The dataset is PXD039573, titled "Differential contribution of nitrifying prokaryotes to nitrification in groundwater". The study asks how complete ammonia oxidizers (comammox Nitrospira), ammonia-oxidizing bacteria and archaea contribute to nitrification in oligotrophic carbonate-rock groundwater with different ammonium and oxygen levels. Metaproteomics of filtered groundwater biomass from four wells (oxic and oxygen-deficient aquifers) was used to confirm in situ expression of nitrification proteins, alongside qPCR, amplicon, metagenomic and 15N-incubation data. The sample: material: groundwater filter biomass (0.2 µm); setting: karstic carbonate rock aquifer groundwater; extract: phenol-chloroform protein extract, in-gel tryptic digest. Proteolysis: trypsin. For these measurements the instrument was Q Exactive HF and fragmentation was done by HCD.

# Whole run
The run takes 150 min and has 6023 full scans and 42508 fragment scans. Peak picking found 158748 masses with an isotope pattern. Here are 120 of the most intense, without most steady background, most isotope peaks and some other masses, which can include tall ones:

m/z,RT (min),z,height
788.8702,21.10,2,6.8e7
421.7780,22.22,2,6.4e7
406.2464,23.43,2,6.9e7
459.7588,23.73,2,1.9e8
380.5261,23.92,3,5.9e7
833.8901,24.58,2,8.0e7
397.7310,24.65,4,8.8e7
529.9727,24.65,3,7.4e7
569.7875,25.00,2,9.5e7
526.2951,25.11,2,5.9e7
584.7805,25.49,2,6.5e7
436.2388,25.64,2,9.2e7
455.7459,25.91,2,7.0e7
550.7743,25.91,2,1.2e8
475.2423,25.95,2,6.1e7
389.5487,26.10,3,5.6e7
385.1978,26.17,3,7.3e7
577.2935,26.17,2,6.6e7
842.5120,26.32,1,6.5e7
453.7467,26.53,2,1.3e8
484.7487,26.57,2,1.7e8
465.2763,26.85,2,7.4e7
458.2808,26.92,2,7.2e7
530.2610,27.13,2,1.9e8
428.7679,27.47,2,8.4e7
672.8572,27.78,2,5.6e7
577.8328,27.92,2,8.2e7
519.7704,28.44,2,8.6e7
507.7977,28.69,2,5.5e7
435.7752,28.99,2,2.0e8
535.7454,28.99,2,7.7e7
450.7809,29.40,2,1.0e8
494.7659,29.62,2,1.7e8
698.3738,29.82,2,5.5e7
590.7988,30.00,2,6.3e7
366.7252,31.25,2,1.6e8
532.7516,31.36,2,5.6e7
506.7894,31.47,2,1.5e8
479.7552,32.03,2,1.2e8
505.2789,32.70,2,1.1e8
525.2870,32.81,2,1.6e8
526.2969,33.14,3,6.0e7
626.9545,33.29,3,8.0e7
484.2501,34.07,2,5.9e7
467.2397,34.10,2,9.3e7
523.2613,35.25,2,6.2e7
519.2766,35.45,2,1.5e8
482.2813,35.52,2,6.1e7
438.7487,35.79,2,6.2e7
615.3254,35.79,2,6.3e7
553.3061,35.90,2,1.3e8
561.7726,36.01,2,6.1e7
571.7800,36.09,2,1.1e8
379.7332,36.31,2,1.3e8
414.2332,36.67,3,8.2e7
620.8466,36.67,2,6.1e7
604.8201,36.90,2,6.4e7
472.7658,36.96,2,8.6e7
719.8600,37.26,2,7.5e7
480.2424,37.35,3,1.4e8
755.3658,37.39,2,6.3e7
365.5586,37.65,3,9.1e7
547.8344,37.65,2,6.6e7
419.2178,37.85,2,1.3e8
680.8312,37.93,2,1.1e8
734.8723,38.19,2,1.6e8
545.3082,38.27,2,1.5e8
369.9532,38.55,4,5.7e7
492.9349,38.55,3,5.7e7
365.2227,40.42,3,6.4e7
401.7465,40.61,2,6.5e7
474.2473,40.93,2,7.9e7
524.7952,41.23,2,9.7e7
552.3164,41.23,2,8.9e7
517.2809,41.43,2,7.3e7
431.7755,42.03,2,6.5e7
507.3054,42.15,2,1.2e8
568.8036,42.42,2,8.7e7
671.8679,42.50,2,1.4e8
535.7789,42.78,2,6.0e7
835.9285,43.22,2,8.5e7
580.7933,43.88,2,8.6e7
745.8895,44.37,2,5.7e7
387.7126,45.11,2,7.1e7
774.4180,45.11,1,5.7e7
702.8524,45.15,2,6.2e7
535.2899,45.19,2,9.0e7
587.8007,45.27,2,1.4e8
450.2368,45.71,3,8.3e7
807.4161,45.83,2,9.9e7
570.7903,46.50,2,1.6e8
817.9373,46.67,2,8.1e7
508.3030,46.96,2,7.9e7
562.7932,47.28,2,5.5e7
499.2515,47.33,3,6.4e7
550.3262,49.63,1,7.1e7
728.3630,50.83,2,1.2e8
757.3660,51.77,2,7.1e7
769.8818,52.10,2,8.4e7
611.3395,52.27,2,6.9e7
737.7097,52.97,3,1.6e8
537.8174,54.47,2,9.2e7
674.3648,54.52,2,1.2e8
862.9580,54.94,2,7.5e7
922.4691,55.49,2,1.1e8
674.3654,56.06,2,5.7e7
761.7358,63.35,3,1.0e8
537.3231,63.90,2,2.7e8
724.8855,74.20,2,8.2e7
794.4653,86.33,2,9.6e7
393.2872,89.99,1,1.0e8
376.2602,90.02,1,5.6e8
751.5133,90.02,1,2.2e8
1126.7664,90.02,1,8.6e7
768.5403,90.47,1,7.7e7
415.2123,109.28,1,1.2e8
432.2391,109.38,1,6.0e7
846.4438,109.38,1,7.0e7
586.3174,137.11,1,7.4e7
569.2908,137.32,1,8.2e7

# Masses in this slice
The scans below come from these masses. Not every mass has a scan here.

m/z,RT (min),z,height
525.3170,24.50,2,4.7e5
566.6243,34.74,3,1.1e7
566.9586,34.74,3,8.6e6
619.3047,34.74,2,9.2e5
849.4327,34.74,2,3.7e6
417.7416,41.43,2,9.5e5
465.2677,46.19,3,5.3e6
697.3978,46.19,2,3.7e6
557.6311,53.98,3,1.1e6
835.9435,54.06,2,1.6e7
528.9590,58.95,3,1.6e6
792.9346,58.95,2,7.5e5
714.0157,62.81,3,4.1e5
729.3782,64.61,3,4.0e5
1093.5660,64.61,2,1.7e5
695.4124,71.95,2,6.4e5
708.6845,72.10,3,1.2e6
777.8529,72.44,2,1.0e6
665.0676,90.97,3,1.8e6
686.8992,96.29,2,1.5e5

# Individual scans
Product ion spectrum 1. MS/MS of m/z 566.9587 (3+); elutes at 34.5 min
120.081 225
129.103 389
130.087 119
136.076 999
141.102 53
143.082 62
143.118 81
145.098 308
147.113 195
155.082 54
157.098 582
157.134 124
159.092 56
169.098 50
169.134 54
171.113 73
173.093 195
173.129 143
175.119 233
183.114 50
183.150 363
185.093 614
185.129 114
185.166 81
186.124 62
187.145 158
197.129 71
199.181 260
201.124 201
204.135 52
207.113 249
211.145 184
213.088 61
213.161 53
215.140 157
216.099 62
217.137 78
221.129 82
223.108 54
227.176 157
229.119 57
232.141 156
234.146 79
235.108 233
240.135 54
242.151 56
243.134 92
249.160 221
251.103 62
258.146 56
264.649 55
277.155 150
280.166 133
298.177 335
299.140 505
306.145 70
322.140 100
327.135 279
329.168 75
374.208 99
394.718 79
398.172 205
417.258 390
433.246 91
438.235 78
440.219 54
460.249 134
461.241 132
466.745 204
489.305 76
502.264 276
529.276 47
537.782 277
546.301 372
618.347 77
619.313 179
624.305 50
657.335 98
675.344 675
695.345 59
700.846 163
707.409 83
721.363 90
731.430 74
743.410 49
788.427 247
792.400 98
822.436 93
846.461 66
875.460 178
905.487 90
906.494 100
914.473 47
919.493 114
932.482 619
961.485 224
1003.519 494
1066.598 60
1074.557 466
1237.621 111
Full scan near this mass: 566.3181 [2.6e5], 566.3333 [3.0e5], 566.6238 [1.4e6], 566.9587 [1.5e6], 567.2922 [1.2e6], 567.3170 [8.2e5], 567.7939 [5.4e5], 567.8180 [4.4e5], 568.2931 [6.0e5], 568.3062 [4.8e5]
Fragment annotation:
| m/z | ion |
|---|---|
| 136.08 | Imm-Y |
| 143.08 | int AA |
| 157.10 | a2 |
| 173.13 | int SI-CO |
| 175.12 | y1 |
| 183.11 | int SI-H2O |
| 183.15 | int PI-CO |
| 185.09 | b2 |
| 186.12 | int GK |
| 201.12 | int SI |
| 207.11 | int YA-CO |
| 211.15 | int PI |
| 215.14 | int IE-CO |
| 216.10 | int AGS |
| 232.14 | y2 |
| 235.11 | int YA |
| 240.14 | int GSI-H2O |
| 243.13 | int IE |
| 249.16 | int IY-CO |
| 258.15 | int GSI |
| 264.65 | y5-H2O^2 |
| 277.16 | int IY |
| 280.17 | b3-H2O |
| 298.18 | b3 |
| 299.14 | int YY-CO |
| 306.15 | int YAA |
| 327.14 | int YY |
| 329.17 | y6-H2O^2 |
| 374.21 | int PIY |
| 394.72 | y7^2 |
| 398.17 | int YYA |
| 417.26 | y4 |
| 433.25 | a4 |
| 438.24 | y8^2 |
| 440.22 | int IYY |
| 461.24 | b4 |
| 466.75 | y9^2 |
| 502.26 | y10^2 |
| 529.28 | y5-NH3 |
| 537.78 | y11^2 |
| 546.30 | y5 |
| 619.31 | y12^2 |
| 624.31 | b5 |
| 657.34 | y6-H2O |
| 675.34 | y6 |
| 695.35 | b6 |
| 700.85 | y13^2 |
| 788.43 | y7 |
| 875.46 | y8 |
| 914.47 | y9-H2O |
| 932.48 | y9 |
| 1003.52 | y10 |
| 1074.56 | y11 |
| 1237.62 | y12 |
Possible sequences:
  SPIYYAAGSIEEGKGR via the M+1 peak - 0.99

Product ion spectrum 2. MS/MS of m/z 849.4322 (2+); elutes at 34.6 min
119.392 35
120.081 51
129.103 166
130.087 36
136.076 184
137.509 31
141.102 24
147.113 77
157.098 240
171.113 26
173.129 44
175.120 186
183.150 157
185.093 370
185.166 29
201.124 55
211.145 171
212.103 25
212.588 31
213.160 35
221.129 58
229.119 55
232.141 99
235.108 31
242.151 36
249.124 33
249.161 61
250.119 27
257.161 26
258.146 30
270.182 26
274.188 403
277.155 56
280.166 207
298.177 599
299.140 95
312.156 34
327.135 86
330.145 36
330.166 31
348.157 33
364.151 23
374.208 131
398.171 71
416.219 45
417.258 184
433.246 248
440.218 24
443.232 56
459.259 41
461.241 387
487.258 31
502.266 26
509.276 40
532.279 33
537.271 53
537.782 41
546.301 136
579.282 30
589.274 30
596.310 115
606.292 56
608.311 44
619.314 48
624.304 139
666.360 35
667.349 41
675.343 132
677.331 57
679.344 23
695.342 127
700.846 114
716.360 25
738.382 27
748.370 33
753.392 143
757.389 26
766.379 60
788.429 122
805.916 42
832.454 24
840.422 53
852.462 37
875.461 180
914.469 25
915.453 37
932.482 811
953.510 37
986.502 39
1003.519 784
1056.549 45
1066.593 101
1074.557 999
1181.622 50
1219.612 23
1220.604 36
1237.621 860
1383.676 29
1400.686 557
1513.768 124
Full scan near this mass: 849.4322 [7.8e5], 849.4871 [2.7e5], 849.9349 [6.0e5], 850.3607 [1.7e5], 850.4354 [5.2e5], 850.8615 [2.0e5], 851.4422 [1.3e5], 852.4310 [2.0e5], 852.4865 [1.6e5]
Fragment annotation:
| m/z | ion |
|---|---|
| 136.08 | Imm-Y |
| 157.10 | a2 |
| 173.13 | int SI-CO |
| 175.12 | y1 |
| 183.15 | int PI-CO |
| 185.09 | b2 |
| 201.12 | int SI |
| 211.15 | int PI |
| 232.14 | y2 |
| 235.11 | int YA |
| 249.16 | int IY-CO |
| 258.15 | int GSI |
| 270.18 | a3 |
| 277.16 | int IY |
| 280.17 | b3-H2O |
| 298.18 | b3 |
| 299.14 | int YY-CO |
| 312.16 | int SIE-H2O |
| 327.14 | int YY |
| 330.17 | int SIE |
| 374.21 | int PIY |
| 398.17 | int YYA |
| 417.26 | y4 |
| 433.25 | a4 |
| 440.22 | int IYY |
| 443.23 | b4-H2O |
| 461.24 | b4 |
| 502.27 | y10^2 |
| 537.27 | int PIYY |
| 537.78 | y11^2 |
| 546.30 | y5 |
| 596.31 | a5 |
| 606.29 | b5-H2O |
| 608.31 | int PIYYA |
| 619.31 | y12^2 |
| 624.30 | b5 |
| 667.35 | a6 |
| 675.34 | y6 |
| 677.33 | b6-H2O |
| 679.34 | int PIYYAA |
| 695.34 | b6 |
| 700.85 | y13^2 |
| 738.38 | a7 |
| 748.37 | b7-H2O |
| 757.39 | y14^2 |
| 766.38 | b7 |
| 788.43 | y7 |
| 805.92 | y15^2 |
| 840.42 | parent-H2O^2 |
| 875.46 | y8 |
| 914.47 | y9-H2O |
| 915.45 | y9-NH3 |
| 932.48 | y9 |
| 986.50 | y10-NH3 |
| 1003.52 | y10 |
| 1056.55 | y11-H2O |
| 1074.56 | y11 |
| 1219.61 | y12-H2O |
| 1220.60 | y12-NH3 |
| 1237.62 | y12 |
| 1400.69 | y13 |
| 1513.77 | y14 |
Possible sequences:
  SPIYYAAGSIEEGKGR - 0.99

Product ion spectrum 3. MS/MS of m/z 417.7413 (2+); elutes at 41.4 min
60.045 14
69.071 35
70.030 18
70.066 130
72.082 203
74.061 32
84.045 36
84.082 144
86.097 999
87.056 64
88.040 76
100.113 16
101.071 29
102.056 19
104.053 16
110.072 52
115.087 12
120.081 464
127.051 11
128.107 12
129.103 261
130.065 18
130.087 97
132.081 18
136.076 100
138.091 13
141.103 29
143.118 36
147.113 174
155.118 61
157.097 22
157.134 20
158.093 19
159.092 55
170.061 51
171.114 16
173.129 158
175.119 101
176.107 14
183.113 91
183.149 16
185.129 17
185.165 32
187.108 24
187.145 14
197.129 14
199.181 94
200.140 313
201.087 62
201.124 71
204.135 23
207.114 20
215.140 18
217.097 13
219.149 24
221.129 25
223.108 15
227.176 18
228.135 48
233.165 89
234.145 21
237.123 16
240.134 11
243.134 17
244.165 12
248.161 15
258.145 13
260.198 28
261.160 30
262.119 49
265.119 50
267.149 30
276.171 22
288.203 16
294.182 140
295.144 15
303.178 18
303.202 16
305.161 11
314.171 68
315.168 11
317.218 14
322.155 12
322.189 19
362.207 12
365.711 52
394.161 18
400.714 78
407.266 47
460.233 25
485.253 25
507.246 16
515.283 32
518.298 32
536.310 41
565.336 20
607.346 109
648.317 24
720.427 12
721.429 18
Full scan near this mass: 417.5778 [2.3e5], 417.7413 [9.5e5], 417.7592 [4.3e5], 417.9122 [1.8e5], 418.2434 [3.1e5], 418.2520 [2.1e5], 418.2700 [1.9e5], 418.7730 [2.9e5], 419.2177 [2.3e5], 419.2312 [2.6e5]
Fragment annotation: -
Possible sequences: none found

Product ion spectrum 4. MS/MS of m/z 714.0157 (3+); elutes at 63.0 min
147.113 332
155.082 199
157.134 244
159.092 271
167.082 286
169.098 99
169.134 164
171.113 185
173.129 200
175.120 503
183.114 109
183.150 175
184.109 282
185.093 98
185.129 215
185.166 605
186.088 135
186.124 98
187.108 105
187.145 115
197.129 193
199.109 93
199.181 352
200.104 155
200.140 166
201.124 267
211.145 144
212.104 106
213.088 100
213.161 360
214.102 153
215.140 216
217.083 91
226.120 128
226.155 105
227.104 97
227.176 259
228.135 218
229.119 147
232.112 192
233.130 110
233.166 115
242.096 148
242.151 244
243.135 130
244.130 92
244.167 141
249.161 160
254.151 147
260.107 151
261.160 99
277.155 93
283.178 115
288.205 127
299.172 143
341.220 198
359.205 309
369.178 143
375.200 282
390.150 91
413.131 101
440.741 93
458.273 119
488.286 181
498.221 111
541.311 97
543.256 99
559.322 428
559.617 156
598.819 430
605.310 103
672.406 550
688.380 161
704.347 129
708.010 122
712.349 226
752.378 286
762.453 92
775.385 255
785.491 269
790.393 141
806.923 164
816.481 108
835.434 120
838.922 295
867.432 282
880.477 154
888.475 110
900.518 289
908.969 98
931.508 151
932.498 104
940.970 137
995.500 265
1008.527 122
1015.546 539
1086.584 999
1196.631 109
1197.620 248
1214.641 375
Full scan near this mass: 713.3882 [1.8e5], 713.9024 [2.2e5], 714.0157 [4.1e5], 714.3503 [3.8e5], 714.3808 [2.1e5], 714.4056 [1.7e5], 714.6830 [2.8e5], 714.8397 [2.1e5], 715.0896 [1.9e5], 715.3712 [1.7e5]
Fragment annotation:
| m/z | ion |
|---|---|
| 175.12 | y1 |
| 232.11 | a2 |
| 242.10 | b2-H2O |
| 260.11 | b2 |
| 359.21 | y3 |
| 390.15 | b3-NH3 |
| 440.74 | y7^2 |
| 458.27 | y4 |
| 541.31 | y5-CH4SO |
| 605.31 | y5 |
| 688.38 | y6-CH4SO |
| 708.01 | parent-H2O^3 |
| 712.35 | y12^2 |
| 752.38 | y6 |
| 790.39 | y14^2 |
| 806.92 | y15-CH4SO^2 |
| 816.48 | y7-CH4SO |
| 835.43 | y16-CH4SO^2 |
| 838.92 | y15^2 |
| 867.43 | y16^2 |
| 880.48 | y7 |
| 908.97 | y17-CH4SO^2 |
| 940.97 | y17^2 |
Possible sequences:
  QMFGPGVDEAVEKFM[Oxidation]VPSR - 0.99

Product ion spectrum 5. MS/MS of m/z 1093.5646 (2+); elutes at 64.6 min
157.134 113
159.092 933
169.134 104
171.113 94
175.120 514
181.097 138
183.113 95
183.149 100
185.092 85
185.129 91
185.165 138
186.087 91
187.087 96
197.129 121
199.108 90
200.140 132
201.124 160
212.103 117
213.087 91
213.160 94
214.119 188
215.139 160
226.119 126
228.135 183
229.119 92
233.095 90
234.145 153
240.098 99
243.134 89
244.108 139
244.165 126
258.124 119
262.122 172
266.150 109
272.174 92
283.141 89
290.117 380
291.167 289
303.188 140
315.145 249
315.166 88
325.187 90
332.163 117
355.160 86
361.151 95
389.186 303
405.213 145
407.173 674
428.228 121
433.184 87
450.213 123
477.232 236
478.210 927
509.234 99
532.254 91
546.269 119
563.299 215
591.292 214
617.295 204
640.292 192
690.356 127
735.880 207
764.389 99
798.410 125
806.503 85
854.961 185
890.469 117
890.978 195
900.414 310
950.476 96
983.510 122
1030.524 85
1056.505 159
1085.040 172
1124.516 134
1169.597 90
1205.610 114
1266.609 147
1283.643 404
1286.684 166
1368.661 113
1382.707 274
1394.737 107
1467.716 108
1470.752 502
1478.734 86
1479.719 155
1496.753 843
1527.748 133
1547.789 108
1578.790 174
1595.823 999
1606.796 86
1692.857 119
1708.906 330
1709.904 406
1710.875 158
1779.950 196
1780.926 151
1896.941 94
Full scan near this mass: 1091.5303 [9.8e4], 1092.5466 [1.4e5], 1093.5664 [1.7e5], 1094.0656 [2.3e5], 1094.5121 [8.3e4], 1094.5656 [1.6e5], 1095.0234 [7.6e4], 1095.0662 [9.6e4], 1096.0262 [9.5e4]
Fragment annotation:
| m/z | ion |
|---|---|
| 157.13 | int AI-CO |
| 159.09 | Imm-W |
| 185.13 | int AI |
| 185.17 | int IV-CO |
| 200.14 | int NL-CO |
| 213.16 | int IV |
| 214.12 | int VN |
| 228.14 | int NL |
| 234.15 | y2 |
| 244.11 | int GW |
| 258.12 | int WA |
| 291.17 | y3 |
| 315.15 | int GWA |
| 407.17 | b3 |
| 428.23 | int GWAI |
| 450.21 | a4 |
| 477.23 | y5 |
| 478.21 | b4 |
| 563.30 | a5 |
| 591.29 | b5 |
| 640.29 | y6 |
| 690.36 | b6 |
| 798.41 | y14^2 |
| 854.96 | y15^2 |
| 890.47 | y16^2 |
| 890.98 | y16^2+i |
| 900.41 | y8 |
| 983.51 | y17^2 |
| 1056.51 | y9 |
| 1085.04 | parent-NH3^2 |
| 1169.60 | y10 |
| 1266.61 | y11-NH3 |
| 1283.64 | y11 |
| 1286.68 | b11 |
| 1382.71 | y12 |
| 1478.73 | y13-H2O |
| 1479.72 | y13-NH3 |
| 1496.75 | y13 |
| 1578.79 | y14-NH3 |
| 1595.82 | y14 |
| 1692.86 | b14-NH3 |
| 1708.91 | y15 |
| 1709.90 | b14 |
| 1779.95 | y16 |
Possible sequences:
  YGWAIVNVNLRPYYGEGSK - 0.99

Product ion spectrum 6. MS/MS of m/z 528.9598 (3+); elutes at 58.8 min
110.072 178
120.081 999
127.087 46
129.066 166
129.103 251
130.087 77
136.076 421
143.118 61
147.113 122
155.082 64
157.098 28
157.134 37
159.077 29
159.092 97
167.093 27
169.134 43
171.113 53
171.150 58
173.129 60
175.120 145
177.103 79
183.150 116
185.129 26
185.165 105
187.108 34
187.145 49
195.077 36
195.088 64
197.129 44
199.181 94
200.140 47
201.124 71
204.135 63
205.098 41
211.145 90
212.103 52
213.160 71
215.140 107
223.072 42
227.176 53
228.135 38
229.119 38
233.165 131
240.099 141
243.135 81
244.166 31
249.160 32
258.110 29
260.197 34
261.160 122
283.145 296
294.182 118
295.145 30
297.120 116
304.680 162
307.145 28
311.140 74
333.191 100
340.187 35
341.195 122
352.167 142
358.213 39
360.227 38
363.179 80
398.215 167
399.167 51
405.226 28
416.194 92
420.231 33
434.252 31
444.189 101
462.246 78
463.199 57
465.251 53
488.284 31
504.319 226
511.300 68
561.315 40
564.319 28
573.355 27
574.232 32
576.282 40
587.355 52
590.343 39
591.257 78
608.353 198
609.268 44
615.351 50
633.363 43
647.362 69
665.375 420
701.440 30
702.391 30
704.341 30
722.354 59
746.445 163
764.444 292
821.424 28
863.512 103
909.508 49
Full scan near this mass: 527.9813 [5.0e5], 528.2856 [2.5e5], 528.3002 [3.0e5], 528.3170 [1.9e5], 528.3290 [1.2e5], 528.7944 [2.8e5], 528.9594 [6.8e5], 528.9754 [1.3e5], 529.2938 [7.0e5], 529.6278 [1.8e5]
Fragment annotation:
| m/z | ion |
|---|---|
| 110.07 | Imm-H |
| 120.08 | Imm-F |
| 127.09 | int GP-CO |
| 129.10 | y1-H2O |
| 130.09 | y1-NH3 |
| 143.12 | int IG-CO |
| 147.11 | y1 |
| 155.08 | int GP |
| 157.10 | int VG |
| 167.09 | int GH-CO |
| 171.11 | int IG |
| 177.10 | int GF-CO |
| 183.15 | int PI-CO |
| 185.17 | int LV-CO |
| 187.11 | y2-NH3 |
| 195.09 | int GH |
| 204.14 | y2 |
| 205.10 | int GF |
| 211.15 | int PI |
| 213.16 | int LV |
| 233.17 | int FL-CO |
| 240.10 | b2-H2O |
| 258.11 | b2 |
| 261.16 | int FL |
| 295.15 | int FF |
| 297.12 | b3-H2O |
| 304.68 | y6^2 |
| 333.19 | y7^2 |
| 341.20 | y3 |
| 352.17 | int GFF |
| 360.23 | int FLV |
| 398.22 | y4 |
| 405.23 | int PIGH |
| 444.19 | b4-H2O |
| 462.25 | int PIGHG |
| 465.25 | int GFFL |
| 511.30 | y5 |
| 591.26 | b5-H2O |
| 608.35 | y6 |
| 609.27 | b5 |
| 665.38 | y7 |
| 704.34 | b6-H2O |
| 722.35 | b6 |
| 764.44 | y8 |
| 821.42 | b7 |
| 863.51 | y9 |
Possible sequences:
  EQGFFLVVGPIGHGK - 0.99

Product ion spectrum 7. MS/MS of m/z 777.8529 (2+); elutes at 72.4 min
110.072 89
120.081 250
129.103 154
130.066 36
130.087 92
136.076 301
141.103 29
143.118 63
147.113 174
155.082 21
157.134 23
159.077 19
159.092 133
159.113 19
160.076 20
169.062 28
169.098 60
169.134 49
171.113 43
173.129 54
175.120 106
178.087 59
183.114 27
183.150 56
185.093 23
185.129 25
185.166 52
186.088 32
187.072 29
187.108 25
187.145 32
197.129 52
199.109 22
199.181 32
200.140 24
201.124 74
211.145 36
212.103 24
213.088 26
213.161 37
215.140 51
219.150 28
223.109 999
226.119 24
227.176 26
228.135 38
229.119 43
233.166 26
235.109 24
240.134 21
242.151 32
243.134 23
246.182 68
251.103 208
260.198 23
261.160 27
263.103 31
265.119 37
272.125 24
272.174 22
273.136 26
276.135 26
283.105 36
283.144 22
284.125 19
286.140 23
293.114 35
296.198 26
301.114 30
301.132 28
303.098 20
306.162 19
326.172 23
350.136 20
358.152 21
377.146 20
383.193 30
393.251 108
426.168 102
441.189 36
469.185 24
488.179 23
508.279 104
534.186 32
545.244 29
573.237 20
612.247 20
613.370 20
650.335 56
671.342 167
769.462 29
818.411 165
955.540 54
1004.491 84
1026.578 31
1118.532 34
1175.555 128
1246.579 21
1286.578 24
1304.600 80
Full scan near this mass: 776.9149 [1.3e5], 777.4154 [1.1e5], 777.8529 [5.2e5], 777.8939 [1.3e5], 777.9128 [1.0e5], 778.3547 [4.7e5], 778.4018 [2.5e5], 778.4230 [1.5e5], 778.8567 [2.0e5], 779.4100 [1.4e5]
Fragment annotation:
| m/z | ion |
|---|---|
| 120.08 | Imm-F |
| 129.10 | y1-H2O |
| 130.09 | y1-NH3 |
| 136.08 | Imm-Y |
| 147.11 | y1 |
| 159.08 | int EG-CO |
| 159.09 | Imm-W |
| 169.06 | int EG-H2O |
| 187.07 | int EG |
| 223.11 | a2 |
| 235.11 | int DF-CO |
| 246.18 | y2 |
| 251.10 | b2 |
| 263.10 | int DF |
| 265.12 | int YE-CO |
| 273.14 | int NW-CO |
| 283.11 | int EGN-H2O |
| 293.11 | int YE |
| 301.11 | int EGN |
| 301.13 | int NW |
| 350.14 | int YEG |
| 358.15 | int GNW |
| 393.25 | y3 |
| 426.17 | int FYD |
| 508.28 | y4 |
| 534.19 | b5-NH3 |
| 573.24 | int FYDF |
| 612.25 | int WFYD |
| 671.34 | y5 |
| 818.41 | y6 |
| 1004.49 | y7 |
| 1118.53 | y8 |
| 1175.56 | y9 |
| 1286.58 | y10-H2O |
| 1304.60 | y10 |
Possible sequences:
  SYEGNWFYDFVK - 0.99

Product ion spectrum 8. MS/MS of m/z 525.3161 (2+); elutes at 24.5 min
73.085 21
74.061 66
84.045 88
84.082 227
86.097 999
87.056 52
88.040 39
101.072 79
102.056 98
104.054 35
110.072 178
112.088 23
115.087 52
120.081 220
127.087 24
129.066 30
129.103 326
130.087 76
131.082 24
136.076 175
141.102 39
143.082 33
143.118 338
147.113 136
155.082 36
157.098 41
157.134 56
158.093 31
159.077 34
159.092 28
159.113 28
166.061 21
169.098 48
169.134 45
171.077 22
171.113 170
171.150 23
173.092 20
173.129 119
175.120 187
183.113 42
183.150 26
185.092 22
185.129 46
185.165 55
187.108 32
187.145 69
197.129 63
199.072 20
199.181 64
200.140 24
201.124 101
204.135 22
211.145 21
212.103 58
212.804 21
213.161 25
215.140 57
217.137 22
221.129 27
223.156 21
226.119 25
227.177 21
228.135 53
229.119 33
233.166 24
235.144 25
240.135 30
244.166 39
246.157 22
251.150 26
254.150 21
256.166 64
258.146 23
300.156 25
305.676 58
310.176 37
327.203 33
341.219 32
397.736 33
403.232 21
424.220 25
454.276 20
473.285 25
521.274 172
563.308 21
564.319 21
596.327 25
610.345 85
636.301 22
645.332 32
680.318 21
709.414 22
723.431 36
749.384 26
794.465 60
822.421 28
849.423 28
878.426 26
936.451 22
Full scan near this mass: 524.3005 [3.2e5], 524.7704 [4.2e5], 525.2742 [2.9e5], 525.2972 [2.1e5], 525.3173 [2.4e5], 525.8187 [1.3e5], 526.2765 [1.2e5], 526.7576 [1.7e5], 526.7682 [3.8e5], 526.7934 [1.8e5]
Fragment annotation:
| m/z | ion |
|---|---|
| 86.10 | Imm-L/I |
| 87.06 | Imm-N |
| 110.07 | Imm-H |
| 112.09 | Imm-R-NH3 |
| 115.09 | a2 |
| 143.08 | b2 |
| 158.09 | y1-NH3 |
| 175.12 | y1 |
| 256.17 | b3 |
| 305.68 | y5^2 |
| 327.20 | b4 |
| 397.74 | y7^2 |
| 454.28 | y8^2 |
| 473.29 | y4 |
| 610.35 | y5 |
| 723.43 | y6 |
| 794.47 | y7 |
Possible sequences:
  AALAIHNALR - 0.35
  AAIAIHNALR - 0.35
I/L variants: identical fragment masses.

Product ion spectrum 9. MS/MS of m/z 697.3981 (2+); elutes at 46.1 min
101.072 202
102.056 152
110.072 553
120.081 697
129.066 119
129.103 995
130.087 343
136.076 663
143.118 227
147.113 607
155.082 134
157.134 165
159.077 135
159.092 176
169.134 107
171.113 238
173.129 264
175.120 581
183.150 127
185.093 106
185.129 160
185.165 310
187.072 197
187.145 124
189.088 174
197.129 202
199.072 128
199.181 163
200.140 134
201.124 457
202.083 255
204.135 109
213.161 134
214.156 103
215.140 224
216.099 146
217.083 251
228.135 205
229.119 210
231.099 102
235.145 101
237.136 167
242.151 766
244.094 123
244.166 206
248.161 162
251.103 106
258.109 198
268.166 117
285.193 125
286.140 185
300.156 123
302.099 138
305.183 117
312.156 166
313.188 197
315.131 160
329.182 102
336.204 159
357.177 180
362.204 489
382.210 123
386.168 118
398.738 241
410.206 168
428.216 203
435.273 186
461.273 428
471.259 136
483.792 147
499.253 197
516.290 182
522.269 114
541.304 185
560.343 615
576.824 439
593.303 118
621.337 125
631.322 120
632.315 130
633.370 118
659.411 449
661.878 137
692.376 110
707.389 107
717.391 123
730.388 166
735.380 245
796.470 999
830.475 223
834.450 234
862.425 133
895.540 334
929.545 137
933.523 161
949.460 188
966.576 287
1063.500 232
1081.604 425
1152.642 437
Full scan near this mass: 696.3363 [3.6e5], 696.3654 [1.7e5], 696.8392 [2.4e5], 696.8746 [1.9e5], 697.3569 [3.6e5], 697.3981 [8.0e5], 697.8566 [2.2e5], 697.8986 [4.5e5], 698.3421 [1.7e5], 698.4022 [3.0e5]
Fragment annotation:
| m/z | ion |
|---|---|
| 101.07 | a2 |
| 110.07 | Imm-H |
| 129.07 | b2 |
| 129.10 | y1-H2O |
| 130.09 | y1-NH3 |
| 143.12 | int GI-CO |
| 147.11 | y1 |
| 157.13 | int IA-CO |
| 159.08 | int GT |
| 171.11 | int GI |
| 185.13 | int IA |
| 187.07 | int AD |
| 214.16 | a3 |
| 216.10 | int GGT |
| 237.14 | int VH |
| 242.15 | b3 |
| 248.16 | y2 |
| 258.11 | int ADA |
| 285.19 | a4 |
| 286.14 | int DAV |
| 300.16 | int IAD |
| 305.18 | y3 |
| 313.19 | b4 |
| 336.20 | int VHV |
| 357.18 | int GIAD |
| 362.20 | y4 |
| 398.74 | y8^2 |
| 410.21 | b5-H2O |
| 428.22 | b5 |
| 435.27 | int VHVV |
| 461.27 | y5 |
| 471.26 | a6 |
| 483.79 | y10^2 |
| 499.25 | b6 |
| 541.30 | y11^2 |
| 560.34 | y6 |
| 576.82 | y12^2 |
| 633.37 | y13^2 |
| 659.41 | y7 |
| 661.88 | y14^2 |
| 707.39 | a8 |
| 735.38 | b8 |
| 796.47 | y8 |
| 834.45 | b9 |
| 895.54 | y9 |
| 933.52 | b10 |
| 966.58 | y10 |
| 1081.60 | y11 |
| 1152.64 | y12 |
Possible sequences:
  AGIADAVHVVVGGTK - 0.99

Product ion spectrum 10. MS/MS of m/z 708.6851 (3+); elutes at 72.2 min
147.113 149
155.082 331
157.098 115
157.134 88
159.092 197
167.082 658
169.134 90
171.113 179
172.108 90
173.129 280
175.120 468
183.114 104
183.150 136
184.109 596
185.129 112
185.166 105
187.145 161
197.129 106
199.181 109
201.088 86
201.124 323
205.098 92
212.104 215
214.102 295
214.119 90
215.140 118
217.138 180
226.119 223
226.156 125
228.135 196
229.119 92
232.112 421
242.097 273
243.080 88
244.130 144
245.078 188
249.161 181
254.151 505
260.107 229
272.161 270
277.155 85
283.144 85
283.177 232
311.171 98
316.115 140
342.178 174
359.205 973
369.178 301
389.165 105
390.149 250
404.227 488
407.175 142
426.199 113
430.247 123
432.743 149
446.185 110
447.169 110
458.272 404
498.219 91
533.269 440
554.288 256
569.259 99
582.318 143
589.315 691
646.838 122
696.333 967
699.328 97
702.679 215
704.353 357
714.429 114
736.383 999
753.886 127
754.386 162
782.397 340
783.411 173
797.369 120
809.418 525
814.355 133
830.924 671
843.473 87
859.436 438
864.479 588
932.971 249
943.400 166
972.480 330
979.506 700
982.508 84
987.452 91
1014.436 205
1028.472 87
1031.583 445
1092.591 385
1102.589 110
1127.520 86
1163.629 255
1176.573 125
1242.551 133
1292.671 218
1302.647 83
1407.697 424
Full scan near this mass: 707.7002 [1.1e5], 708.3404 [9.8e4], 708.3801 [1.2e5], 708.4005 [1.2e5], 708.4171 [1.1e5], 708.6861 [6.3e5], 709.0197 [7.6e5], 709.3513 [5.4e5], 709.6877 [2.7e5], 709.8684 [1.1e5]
Relative to scan 4, this peptide measures about 15.99 Da lighter. Shared peaks include that scan's b2, y1, y3 and y4. Moved by the same mass, divided by the ion's charge: that scan's y5 to 589.32, y6 to 736.38, y7 to 864.48, y7^2 to 432.74, y12^2 to 704.35.
Fragment annotation:
| m/z | ion |
|---|---|
| 155.08 | int GP |
| 157.10 | int GV |
| 169.13 | int VP-CO |
| 171.11 | int AV |
| 175.12 | y1 |
| 197.13 | int VP |
| 201.09 | int EA |
| 201.12 | int VE-CO |
| 205.10 | int FG |
| 212.10 | int GPG |
| 229.12 | int VE |
| 232.11 | a2 |
| 242.10 | b2-H2O |
| 243.08 | b2-NH3 |
| 245.08 | int DE |
| 254.15 | int PGV |
| 260.11 | b2 |
| 311.17 | int GPGV |
| 316.12 | int DEA |
| 342.18 | y3-NH3 |
| 359.21 | y3 |
| 369.18 | int PGVD |
| 389.17 | b3-H2O |
| 390.15 | b3-NH3 |
| 407.18 | b3 |
| 432.74 | y7^2 |
| 446.19 | b4-H2O |
| 447.17 | b4-NH3 |
| 458.27 | y4 |
| 498.22 | int PGVDE |
| 569.26 | int PGVDEA |
| 582.32 | y10^2 |
| 589.32 | y5 |
| 646.84 | y11^2 |
| 699.33 | b7-H2O |
| 702.68 | parent-H2O^3 |
| 704.35 | y12^2 |
| 736.38 | y6 |
| 753.89 | y13^2 |
| 754.39 | y13^2+i |
| 782.40 | y14^2 |
| 814.36 | b8-H2O |
| 830.92 | y15^2 |
| 859.44 | y16^2 |
| 864.48 | y7 |
| 932.97 | y17^2 |
| 943.40 | b9-H2O |
| 1014.44 | b10-H2O |
| 1092.59 | y9 |
| 1163.63 | y10 |
| 1242.55 | b12-H2O |
| 1292.67 | y11 |
| 1407.70 | y12 |
Possible sequences:
  QMFGPGVDEAVEKFMVPSR - 0.99

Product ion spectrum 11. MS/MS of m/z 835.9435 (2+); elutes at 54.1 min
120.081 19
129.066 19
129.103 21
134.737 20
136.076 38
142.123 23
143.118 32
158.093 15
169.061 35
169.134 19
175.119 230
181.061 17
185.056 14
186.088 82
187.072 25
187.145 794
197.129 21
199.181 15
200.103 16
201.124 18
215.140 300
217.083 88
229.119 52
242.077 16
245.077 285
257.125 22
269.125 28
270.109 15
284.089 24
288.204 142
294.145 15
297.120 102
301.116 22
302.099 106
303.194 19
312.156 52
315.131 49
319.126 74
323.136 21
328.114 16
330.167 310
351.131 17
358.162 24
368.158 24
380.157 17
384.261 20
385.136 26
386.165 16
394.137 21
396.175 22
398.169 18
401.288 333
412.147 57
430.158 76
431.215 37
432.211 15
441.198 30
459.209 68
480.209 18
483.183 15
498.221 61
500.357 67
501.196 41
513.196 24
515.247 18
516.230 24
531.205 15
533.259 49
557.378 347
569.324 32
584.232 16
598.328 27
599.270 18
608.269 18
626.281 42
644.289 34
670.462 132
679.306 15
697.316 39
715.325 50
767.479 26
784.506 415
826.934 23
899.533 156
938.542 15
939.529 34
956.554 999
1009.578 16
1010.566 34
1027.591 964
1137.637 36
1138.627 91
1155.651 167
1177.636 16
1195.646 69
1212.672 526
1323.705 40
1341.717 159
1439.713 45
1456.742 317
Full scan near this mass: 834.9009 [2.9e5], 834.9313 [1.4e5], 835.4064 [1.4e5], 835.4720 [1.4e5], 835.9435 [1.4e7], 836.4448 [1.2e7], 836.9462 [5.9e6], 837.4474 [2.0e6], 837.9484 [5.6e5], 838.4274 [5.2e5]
Fragment annotation:
| m/z | ion |
|---|---|
| 129.07 | int AG |
| 158.09 | y1-NH3 |
| 169.06 | int EG-H2O |
| 175.12 | y1 |
| 186.09 | int GQ |
| 187.07 | int EG |
| 187.15 | a2 |
| 197.13 | b2-H2O |
| 200.10 | int QA |
| 201.12 | int LD-CO |
| 215.14 | b2 |
| 217.08 | int DE-CO |
| 229.12 | int LD |
| 245.08 | int DE |
| 257.13 | int GQA |
| 284.09 | int DEG-H2O |
| 288.20 | y2 |
| 297.12 | int EGQ-H2O |
| 302.10 | int DEG |
| 312.16 | b3-H2O |
| 315.13 | int EGQ |
| 330.17 | b3 |
| 358.16 | int LDE |
| 384.26 | y3-NH3 |
| 386.17 | int EGQA |
| 401.29 | y3 |
| 430.16 | int DEGQ |
| 431.22 | a4 |
| 441.20 | b4-H2O |
| 459.21 | b4 |
| 498.22 | b5-H2O |
| 500.36 | y4 |
| 516.23 | b5 |
| 557.38 | y5 |
| 569.32 | y11-H2O^2 |
| 598.33 | y12-NH3^2 |
| 626.28 | b6-H2O |
| 644.29 | b6 |
| 670.46 | y6 |
| 697.32 | b7-H2O |
| 715.33 | b7 |
| 767.48 | y7-NH3 |
| 784.51 | y7 |
| 826.93 | parent-H2O^2 |
| 899.53 | y8 |
| 938.54 | y9-H2O |
| 939.53 | y9-NH3 |
| 956.55 | y9 |
| 1009.58 | y10-H2O |
| 1010.57 | y10-NH3 |
| 1027.59 | y10 |
| 1137.64 | y11-H2O |
| 1138.63 | y11-NH3 |
| 1155.65 | y11 |
| 1195.65 | y12-NH3 |
| 1212.67 | y12 |
| 1323.71 | y13-H2O |
| 1341.72 | y13 |
| 1439.71 | y14-NH3 |
| 1456.74 | y14 |
Possible sequences:
  TLDEGQAGDNLGVLLR - 0.99

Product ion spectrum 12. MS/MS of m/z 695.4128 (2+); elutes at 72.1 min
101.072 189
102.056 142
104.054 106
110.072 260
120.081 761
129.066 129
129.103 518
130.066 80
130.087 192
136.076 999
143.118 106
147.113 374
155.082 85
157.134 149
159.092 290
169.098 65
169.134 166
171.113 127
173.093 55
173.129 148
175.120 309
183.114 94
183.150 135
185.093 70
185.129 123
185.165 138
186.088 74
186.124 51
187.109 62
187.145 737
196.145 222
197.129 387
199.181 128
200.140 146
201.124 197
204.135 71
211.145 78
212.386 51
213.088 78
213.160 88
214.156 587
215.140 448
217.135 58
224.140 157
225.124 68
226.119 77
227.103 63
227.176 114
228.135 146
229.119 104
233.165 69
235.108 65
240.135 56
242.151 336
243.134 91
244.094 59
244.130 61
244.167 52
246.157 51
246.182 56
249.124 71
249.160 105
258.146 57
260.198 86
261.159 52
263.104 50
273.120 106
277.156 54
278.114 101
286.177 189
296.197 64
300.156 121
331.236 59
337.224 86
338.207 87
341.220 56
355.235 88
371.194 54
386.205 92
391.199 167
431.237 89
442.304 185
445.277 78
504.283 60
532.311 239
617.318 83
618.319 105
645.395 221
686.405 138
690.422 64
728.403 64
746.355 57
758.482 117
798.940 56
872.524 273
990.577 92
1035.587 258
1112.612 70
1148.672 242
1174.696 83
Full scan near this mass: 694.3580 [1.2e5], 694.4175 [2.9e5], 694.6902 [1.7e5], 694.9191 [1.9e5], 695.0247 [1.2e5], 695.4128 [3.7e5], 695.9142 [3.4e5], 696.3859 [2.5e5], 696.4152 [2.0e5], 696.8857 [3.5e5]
Fragment annotation:
| m/z | ion |
|---|---|
| 101.07 | a1 |
| 129.10 | y1-H2O |
| 130.09 | y1-NH3 |
| 136.08 | Imm-Y |
| 147.11 | y1 |
| 214.16 | a2 |
| 224.14 | b2-H2O |
| 225.12 | b2-NH3 |
| 242.15 | b2 |
| 260.20 | y2 |
| 273.12 | int SNA |
| 331.24 | y3 |
| 337.22 | b3-H2O |
| 338.21 | b3-NH3 |
| 341.22 | int NLL |
| 355.24 | b3 |
| 386.21 | int LSNA |
| 391.20 | int LYN |
| 445.28 | y4 |
| 504.28 | int ILYN |
| 532.31 | y5 |
| 645.40 | y6 |
| 686.41 | parent-H2O^2 |
| 728.40 | b6-NH3 |
| 758.48 | y7 |
| 872.52 | y8 |
| 1035.59 | y9 |
| 1112.61 | b10-H2O |
| 1148.67 | y10 |
Possible sequences:
  QILYNLLSNAIK - 0.99

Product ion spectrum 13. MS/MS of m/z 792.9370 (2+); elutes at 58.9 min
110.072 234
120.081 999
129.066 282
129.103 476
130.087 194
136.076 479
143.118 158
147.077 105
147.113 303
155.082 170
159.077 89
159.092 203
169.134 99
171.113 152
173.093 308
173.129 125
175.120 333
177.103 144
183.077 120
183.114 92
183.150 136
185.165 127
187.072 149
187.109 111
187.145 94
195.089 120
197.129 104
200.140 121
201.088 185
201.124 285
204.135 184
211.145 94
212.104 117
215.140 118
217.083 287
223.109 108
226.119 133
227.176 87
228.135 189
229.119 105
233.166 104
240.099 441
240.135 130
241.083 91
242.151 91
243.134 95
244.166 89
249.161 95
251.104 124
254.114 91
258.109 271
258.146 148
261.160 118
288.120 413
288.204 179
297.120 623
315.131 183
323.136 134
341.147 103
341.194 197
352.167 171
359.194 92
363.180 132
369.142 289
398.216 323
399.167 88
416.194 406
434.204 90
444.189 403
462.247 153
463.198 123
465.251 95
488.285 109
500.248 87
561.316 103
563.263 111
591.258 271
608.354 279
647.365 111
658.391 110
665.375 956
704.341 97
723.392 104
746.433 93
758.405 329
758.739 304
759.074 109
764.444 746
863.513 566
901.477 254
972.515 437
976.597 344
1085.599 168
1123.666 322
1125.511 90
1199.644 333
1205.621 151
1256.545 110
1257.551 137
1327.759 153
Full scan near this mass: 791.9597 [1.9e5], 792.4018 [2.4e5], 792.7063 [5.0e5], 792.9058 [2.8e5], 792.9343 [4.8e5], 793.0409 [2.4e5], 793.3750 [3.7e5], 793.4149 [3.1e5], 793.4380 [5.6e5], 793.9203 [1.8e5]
Same neutral mass as scan 6, at another charge and at about the same time. Recurring here: scan 6's y1, y2, y3, y4, y6, y7, y8 and y9.
Fragment annotation:
| m/z | ion |
|---|---|
| 110.07 | Imm-H |
| 120.08 | Imm-F |
| 129.10 | y1-H2O |
| 130.09 | y1-NH3 |
| 147.11 | y1 |
| 187.11 | y2-NH3 |
| 204.14 | y2 |
| 240.10 | b2-H2O |
| 241.08 | b2-NH3 |
| 258.11 | b2 |
| 297.12 | b3-H2O |
| 315.13 | b3 |
| 341.19 | y3 |
| 352.17 | int GFF |
| 398.22 | y4 |
| 444.19 | b4-H2O |
| 462.25 | int PIGHG |
| 465.25 | int GFFL |
| 591.26 | b5-H2O |
| 608.35 | y6 |
| 665.38 | y7 |
| 704.34 | b6-H2O |
| 764.44 | y8 |
| 863.51 | y9 |
| 976.60 | y10 |
| 1123.67 | y11 |
| 1327.76 | y13 |
Possible sequences:
  EQGFFLVVGPIGHGK - 0.99

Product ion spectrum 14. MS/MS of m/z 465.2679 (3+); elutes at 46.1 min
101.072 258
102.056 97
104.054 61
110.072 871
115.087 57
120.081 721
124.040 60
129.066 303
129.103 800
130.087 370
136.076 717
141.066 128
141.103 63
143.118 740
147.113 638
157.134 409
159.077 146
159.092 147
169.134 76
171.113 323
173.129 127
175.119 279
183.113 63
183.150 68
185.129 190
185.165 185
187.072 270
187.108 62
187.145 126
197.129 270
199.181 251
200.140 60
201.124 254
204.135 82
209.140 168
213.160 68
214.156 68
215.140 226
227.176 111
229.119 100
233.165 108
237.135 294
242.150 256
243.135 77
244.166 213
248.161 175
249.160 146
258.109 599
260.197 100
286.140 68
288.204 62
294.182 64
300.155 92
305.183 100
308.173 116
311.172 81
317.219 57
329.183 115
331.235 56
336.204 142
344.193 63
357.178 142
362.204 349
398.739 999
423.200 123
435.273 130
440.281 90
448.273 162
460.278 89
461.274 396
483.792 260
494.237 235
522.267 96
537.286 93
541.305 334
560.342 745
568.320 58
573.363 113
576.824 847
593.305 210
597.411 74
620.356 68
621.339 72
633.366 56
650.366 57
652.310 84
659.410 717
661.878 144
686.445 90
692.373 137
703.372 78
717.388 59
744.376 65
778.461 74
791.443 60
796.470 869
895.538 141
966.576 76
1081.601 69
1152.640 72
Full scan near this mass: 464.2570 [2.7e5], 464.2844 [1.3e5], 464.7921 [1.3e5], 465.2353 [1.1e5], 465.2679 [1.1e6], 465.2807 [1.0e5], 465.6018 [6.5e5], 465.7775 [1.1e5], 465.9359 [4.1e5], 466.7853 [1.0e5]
Same neutral mass as scan 9, in a different charge state and at about the same time. The peaks in common include scan 9's y10, y10^2, y11, y11^2, y12, y12^2, y13^2 and y14^2.
Fragment annotation:
| m/z | ion |
|---|---|
| 101.07 | a2 |
| 110.07 | Imm-H |
| 129.07 | b2 |
| 129.10 | y1-H2O |
| 130.09 | y1-NH3 |
| 141.07 | int GT-H2O |
| 143.12 | int GI-CO |
| 147.11 | y1 |
| 157.13 | int IA-CO |
| 159.08 | int GT |
| 171.11 | int GI |
| 185.13 | int IA |
| 187.07 | int AD |
| 209.14 | int VH-CO |
| 214.16 | a3 |
| 237.14 | int VH |
| 242.15 | b3 |
| 248.16 | y2 |
| 258.11 | int ADA |
| 286.14 | int DAV |
| 300.16 | int IAD |
| 305.18 | y3 |
| 308.17 | int AVH |
| 336.20 | int VHV |
| 344.19 | y4-H2O |
| 357.18 | int GIAD |
| 362.20 | y4 |
| 398.74 | y8^2 |
| 423.20 | int DAVH |
| 435.27 | int VHVV |
| 448.27 | y9^2 |
| 461.27 | y5 |
| 483.79 | y10^2 |
| 541.31 | y11^2 |
| 560.34 | y6 |
| 576.82 | y12^2 |
| 633.37 | y13^2 |
| 659.41 | y7 |
| 661.88 | y14^2 |
| 778.46 | y8-H2O |
| 796.47 | y8 |
| 895.54 | y9 |
| 966.58 | y10 |
| 1081.60 | y11 |
| 1152.64 | y12 |
Possible sequences:
  AGIADAVHVVVGGTK - 0.99

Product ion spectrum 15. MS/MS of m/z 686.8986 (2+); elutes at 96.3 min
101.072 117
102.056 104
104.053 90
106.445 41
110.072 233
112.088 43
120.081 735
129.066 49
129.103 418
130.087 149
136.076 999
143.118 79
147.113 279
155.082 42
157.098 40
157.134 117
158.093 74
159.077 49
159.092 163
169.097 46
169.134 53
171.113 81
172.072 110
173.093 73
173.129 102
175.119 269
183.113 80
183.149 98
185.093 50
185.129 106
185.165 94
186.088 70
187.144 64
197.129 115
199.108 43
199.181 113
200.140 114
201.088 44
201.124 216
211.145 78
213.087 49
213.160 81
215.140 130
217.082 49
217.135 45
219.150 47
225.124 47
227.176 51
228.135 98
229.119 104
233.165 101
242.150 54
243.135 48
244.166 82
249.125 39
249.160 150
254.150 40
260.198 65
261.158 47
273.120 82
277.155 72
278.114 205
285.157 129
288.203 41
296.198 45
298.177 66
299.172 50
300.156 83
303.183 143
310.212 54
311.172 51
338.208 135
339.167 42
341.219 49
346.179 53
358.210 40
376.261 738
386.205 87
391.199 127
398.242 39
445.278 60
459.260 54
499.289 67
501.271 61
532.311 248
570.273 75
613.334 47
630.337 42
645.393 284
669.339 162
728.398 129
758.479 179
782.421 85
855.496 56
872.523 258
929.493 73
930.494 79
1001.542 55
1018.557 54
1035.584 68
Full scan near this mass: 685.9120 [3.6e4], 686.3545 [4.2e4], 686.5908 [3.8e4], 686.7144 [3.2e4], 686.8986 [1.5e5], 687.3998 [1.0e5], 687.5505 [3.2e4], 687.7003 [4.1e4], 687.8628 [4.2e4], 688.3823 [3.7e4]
Compared with scan 12, the neutral mass is about 17.03 Da lighter. Shared peaks include scan 12's y1, y2, y4, y5, y6, y7, y8 and y9. Moved by the same mass: that scan's b2 to 225.12, b3 to 338.21.
Fragment annotation:
| m/z | ion |
|---|---|
| 101.07 | Imm-Q |
| 129.10 | y1-H2O |
| 130.09 | y1-NH3 |
| 136.08 | Imm-Y |
| 147.11 | y1 |
| 197.13 | a2 |
| 225.12 | b2 |
| 260.20 | y2 |
| 273.12 | int SNA |
| 299.17 | int NAI |
| 310.21 | a3 |
| 338.21 | b3 |
| 341.22 | int NLL |
| 386.21 | int LSNA |
| 391.20 | int LYN |
| 445.28 | y4 |
| 501.27 | b4 |
| 532.31 | y5 |
| 645.39 | y6 |
| 728.40 | b6 |
| 758.48 | y7 |
| 855.50 | y8-NH3 |
| 872.52 | y8 |
| 1018.56 | y9-NH3 |
| 1035.58 | y9 |
Possible sequences:
  [Gln->pyro-Glu]-QILYNLLSNAIK - 0.99

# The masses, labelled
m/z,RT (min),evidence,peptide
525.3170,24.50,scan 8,AALAIHNALR (only a guess)
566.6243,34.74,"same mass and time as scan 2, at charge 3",SPIYYAAGSIEEGKGR
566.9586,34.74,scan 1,SPIYYAAGSIEEGKGR via the M+1 peak
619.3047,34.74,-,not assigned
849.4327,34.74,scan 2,SPIYYAAGSIEEGKGR
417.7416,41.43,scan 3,not assigned
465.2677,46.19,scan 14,AGIADAVHVVVGGTK
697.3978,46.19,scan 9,AGIADAVHVVVGGTK
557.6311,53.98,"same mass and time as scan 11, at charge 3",TLDEGQAGDNLGVLLR
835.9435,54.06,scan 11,TLDEGQAGDNLGVLLR
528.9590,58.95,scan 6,EQGFFLVVGPIGHGK
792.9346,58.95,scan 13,EQGFFLVVGPIGHGK
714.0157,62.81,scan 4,QMFGPGVDEAVEKFM[Oxidation]VPSR
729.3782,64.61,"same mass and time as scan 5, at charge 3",YGWAIVNVNLRPYYGEGSK
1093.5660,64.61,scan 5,YGWAIVNVNLRPYYGEGSK
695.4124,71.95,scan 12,QILYNLLSNAIK
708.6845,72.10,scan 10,QMFGPGVDEAVEKFMVPSR
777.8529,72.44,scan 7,SYEGNWFYDFVK
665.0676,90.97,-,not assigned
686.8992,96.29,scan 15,[Gln->pyro-Glu]-QILYNLLSNAIK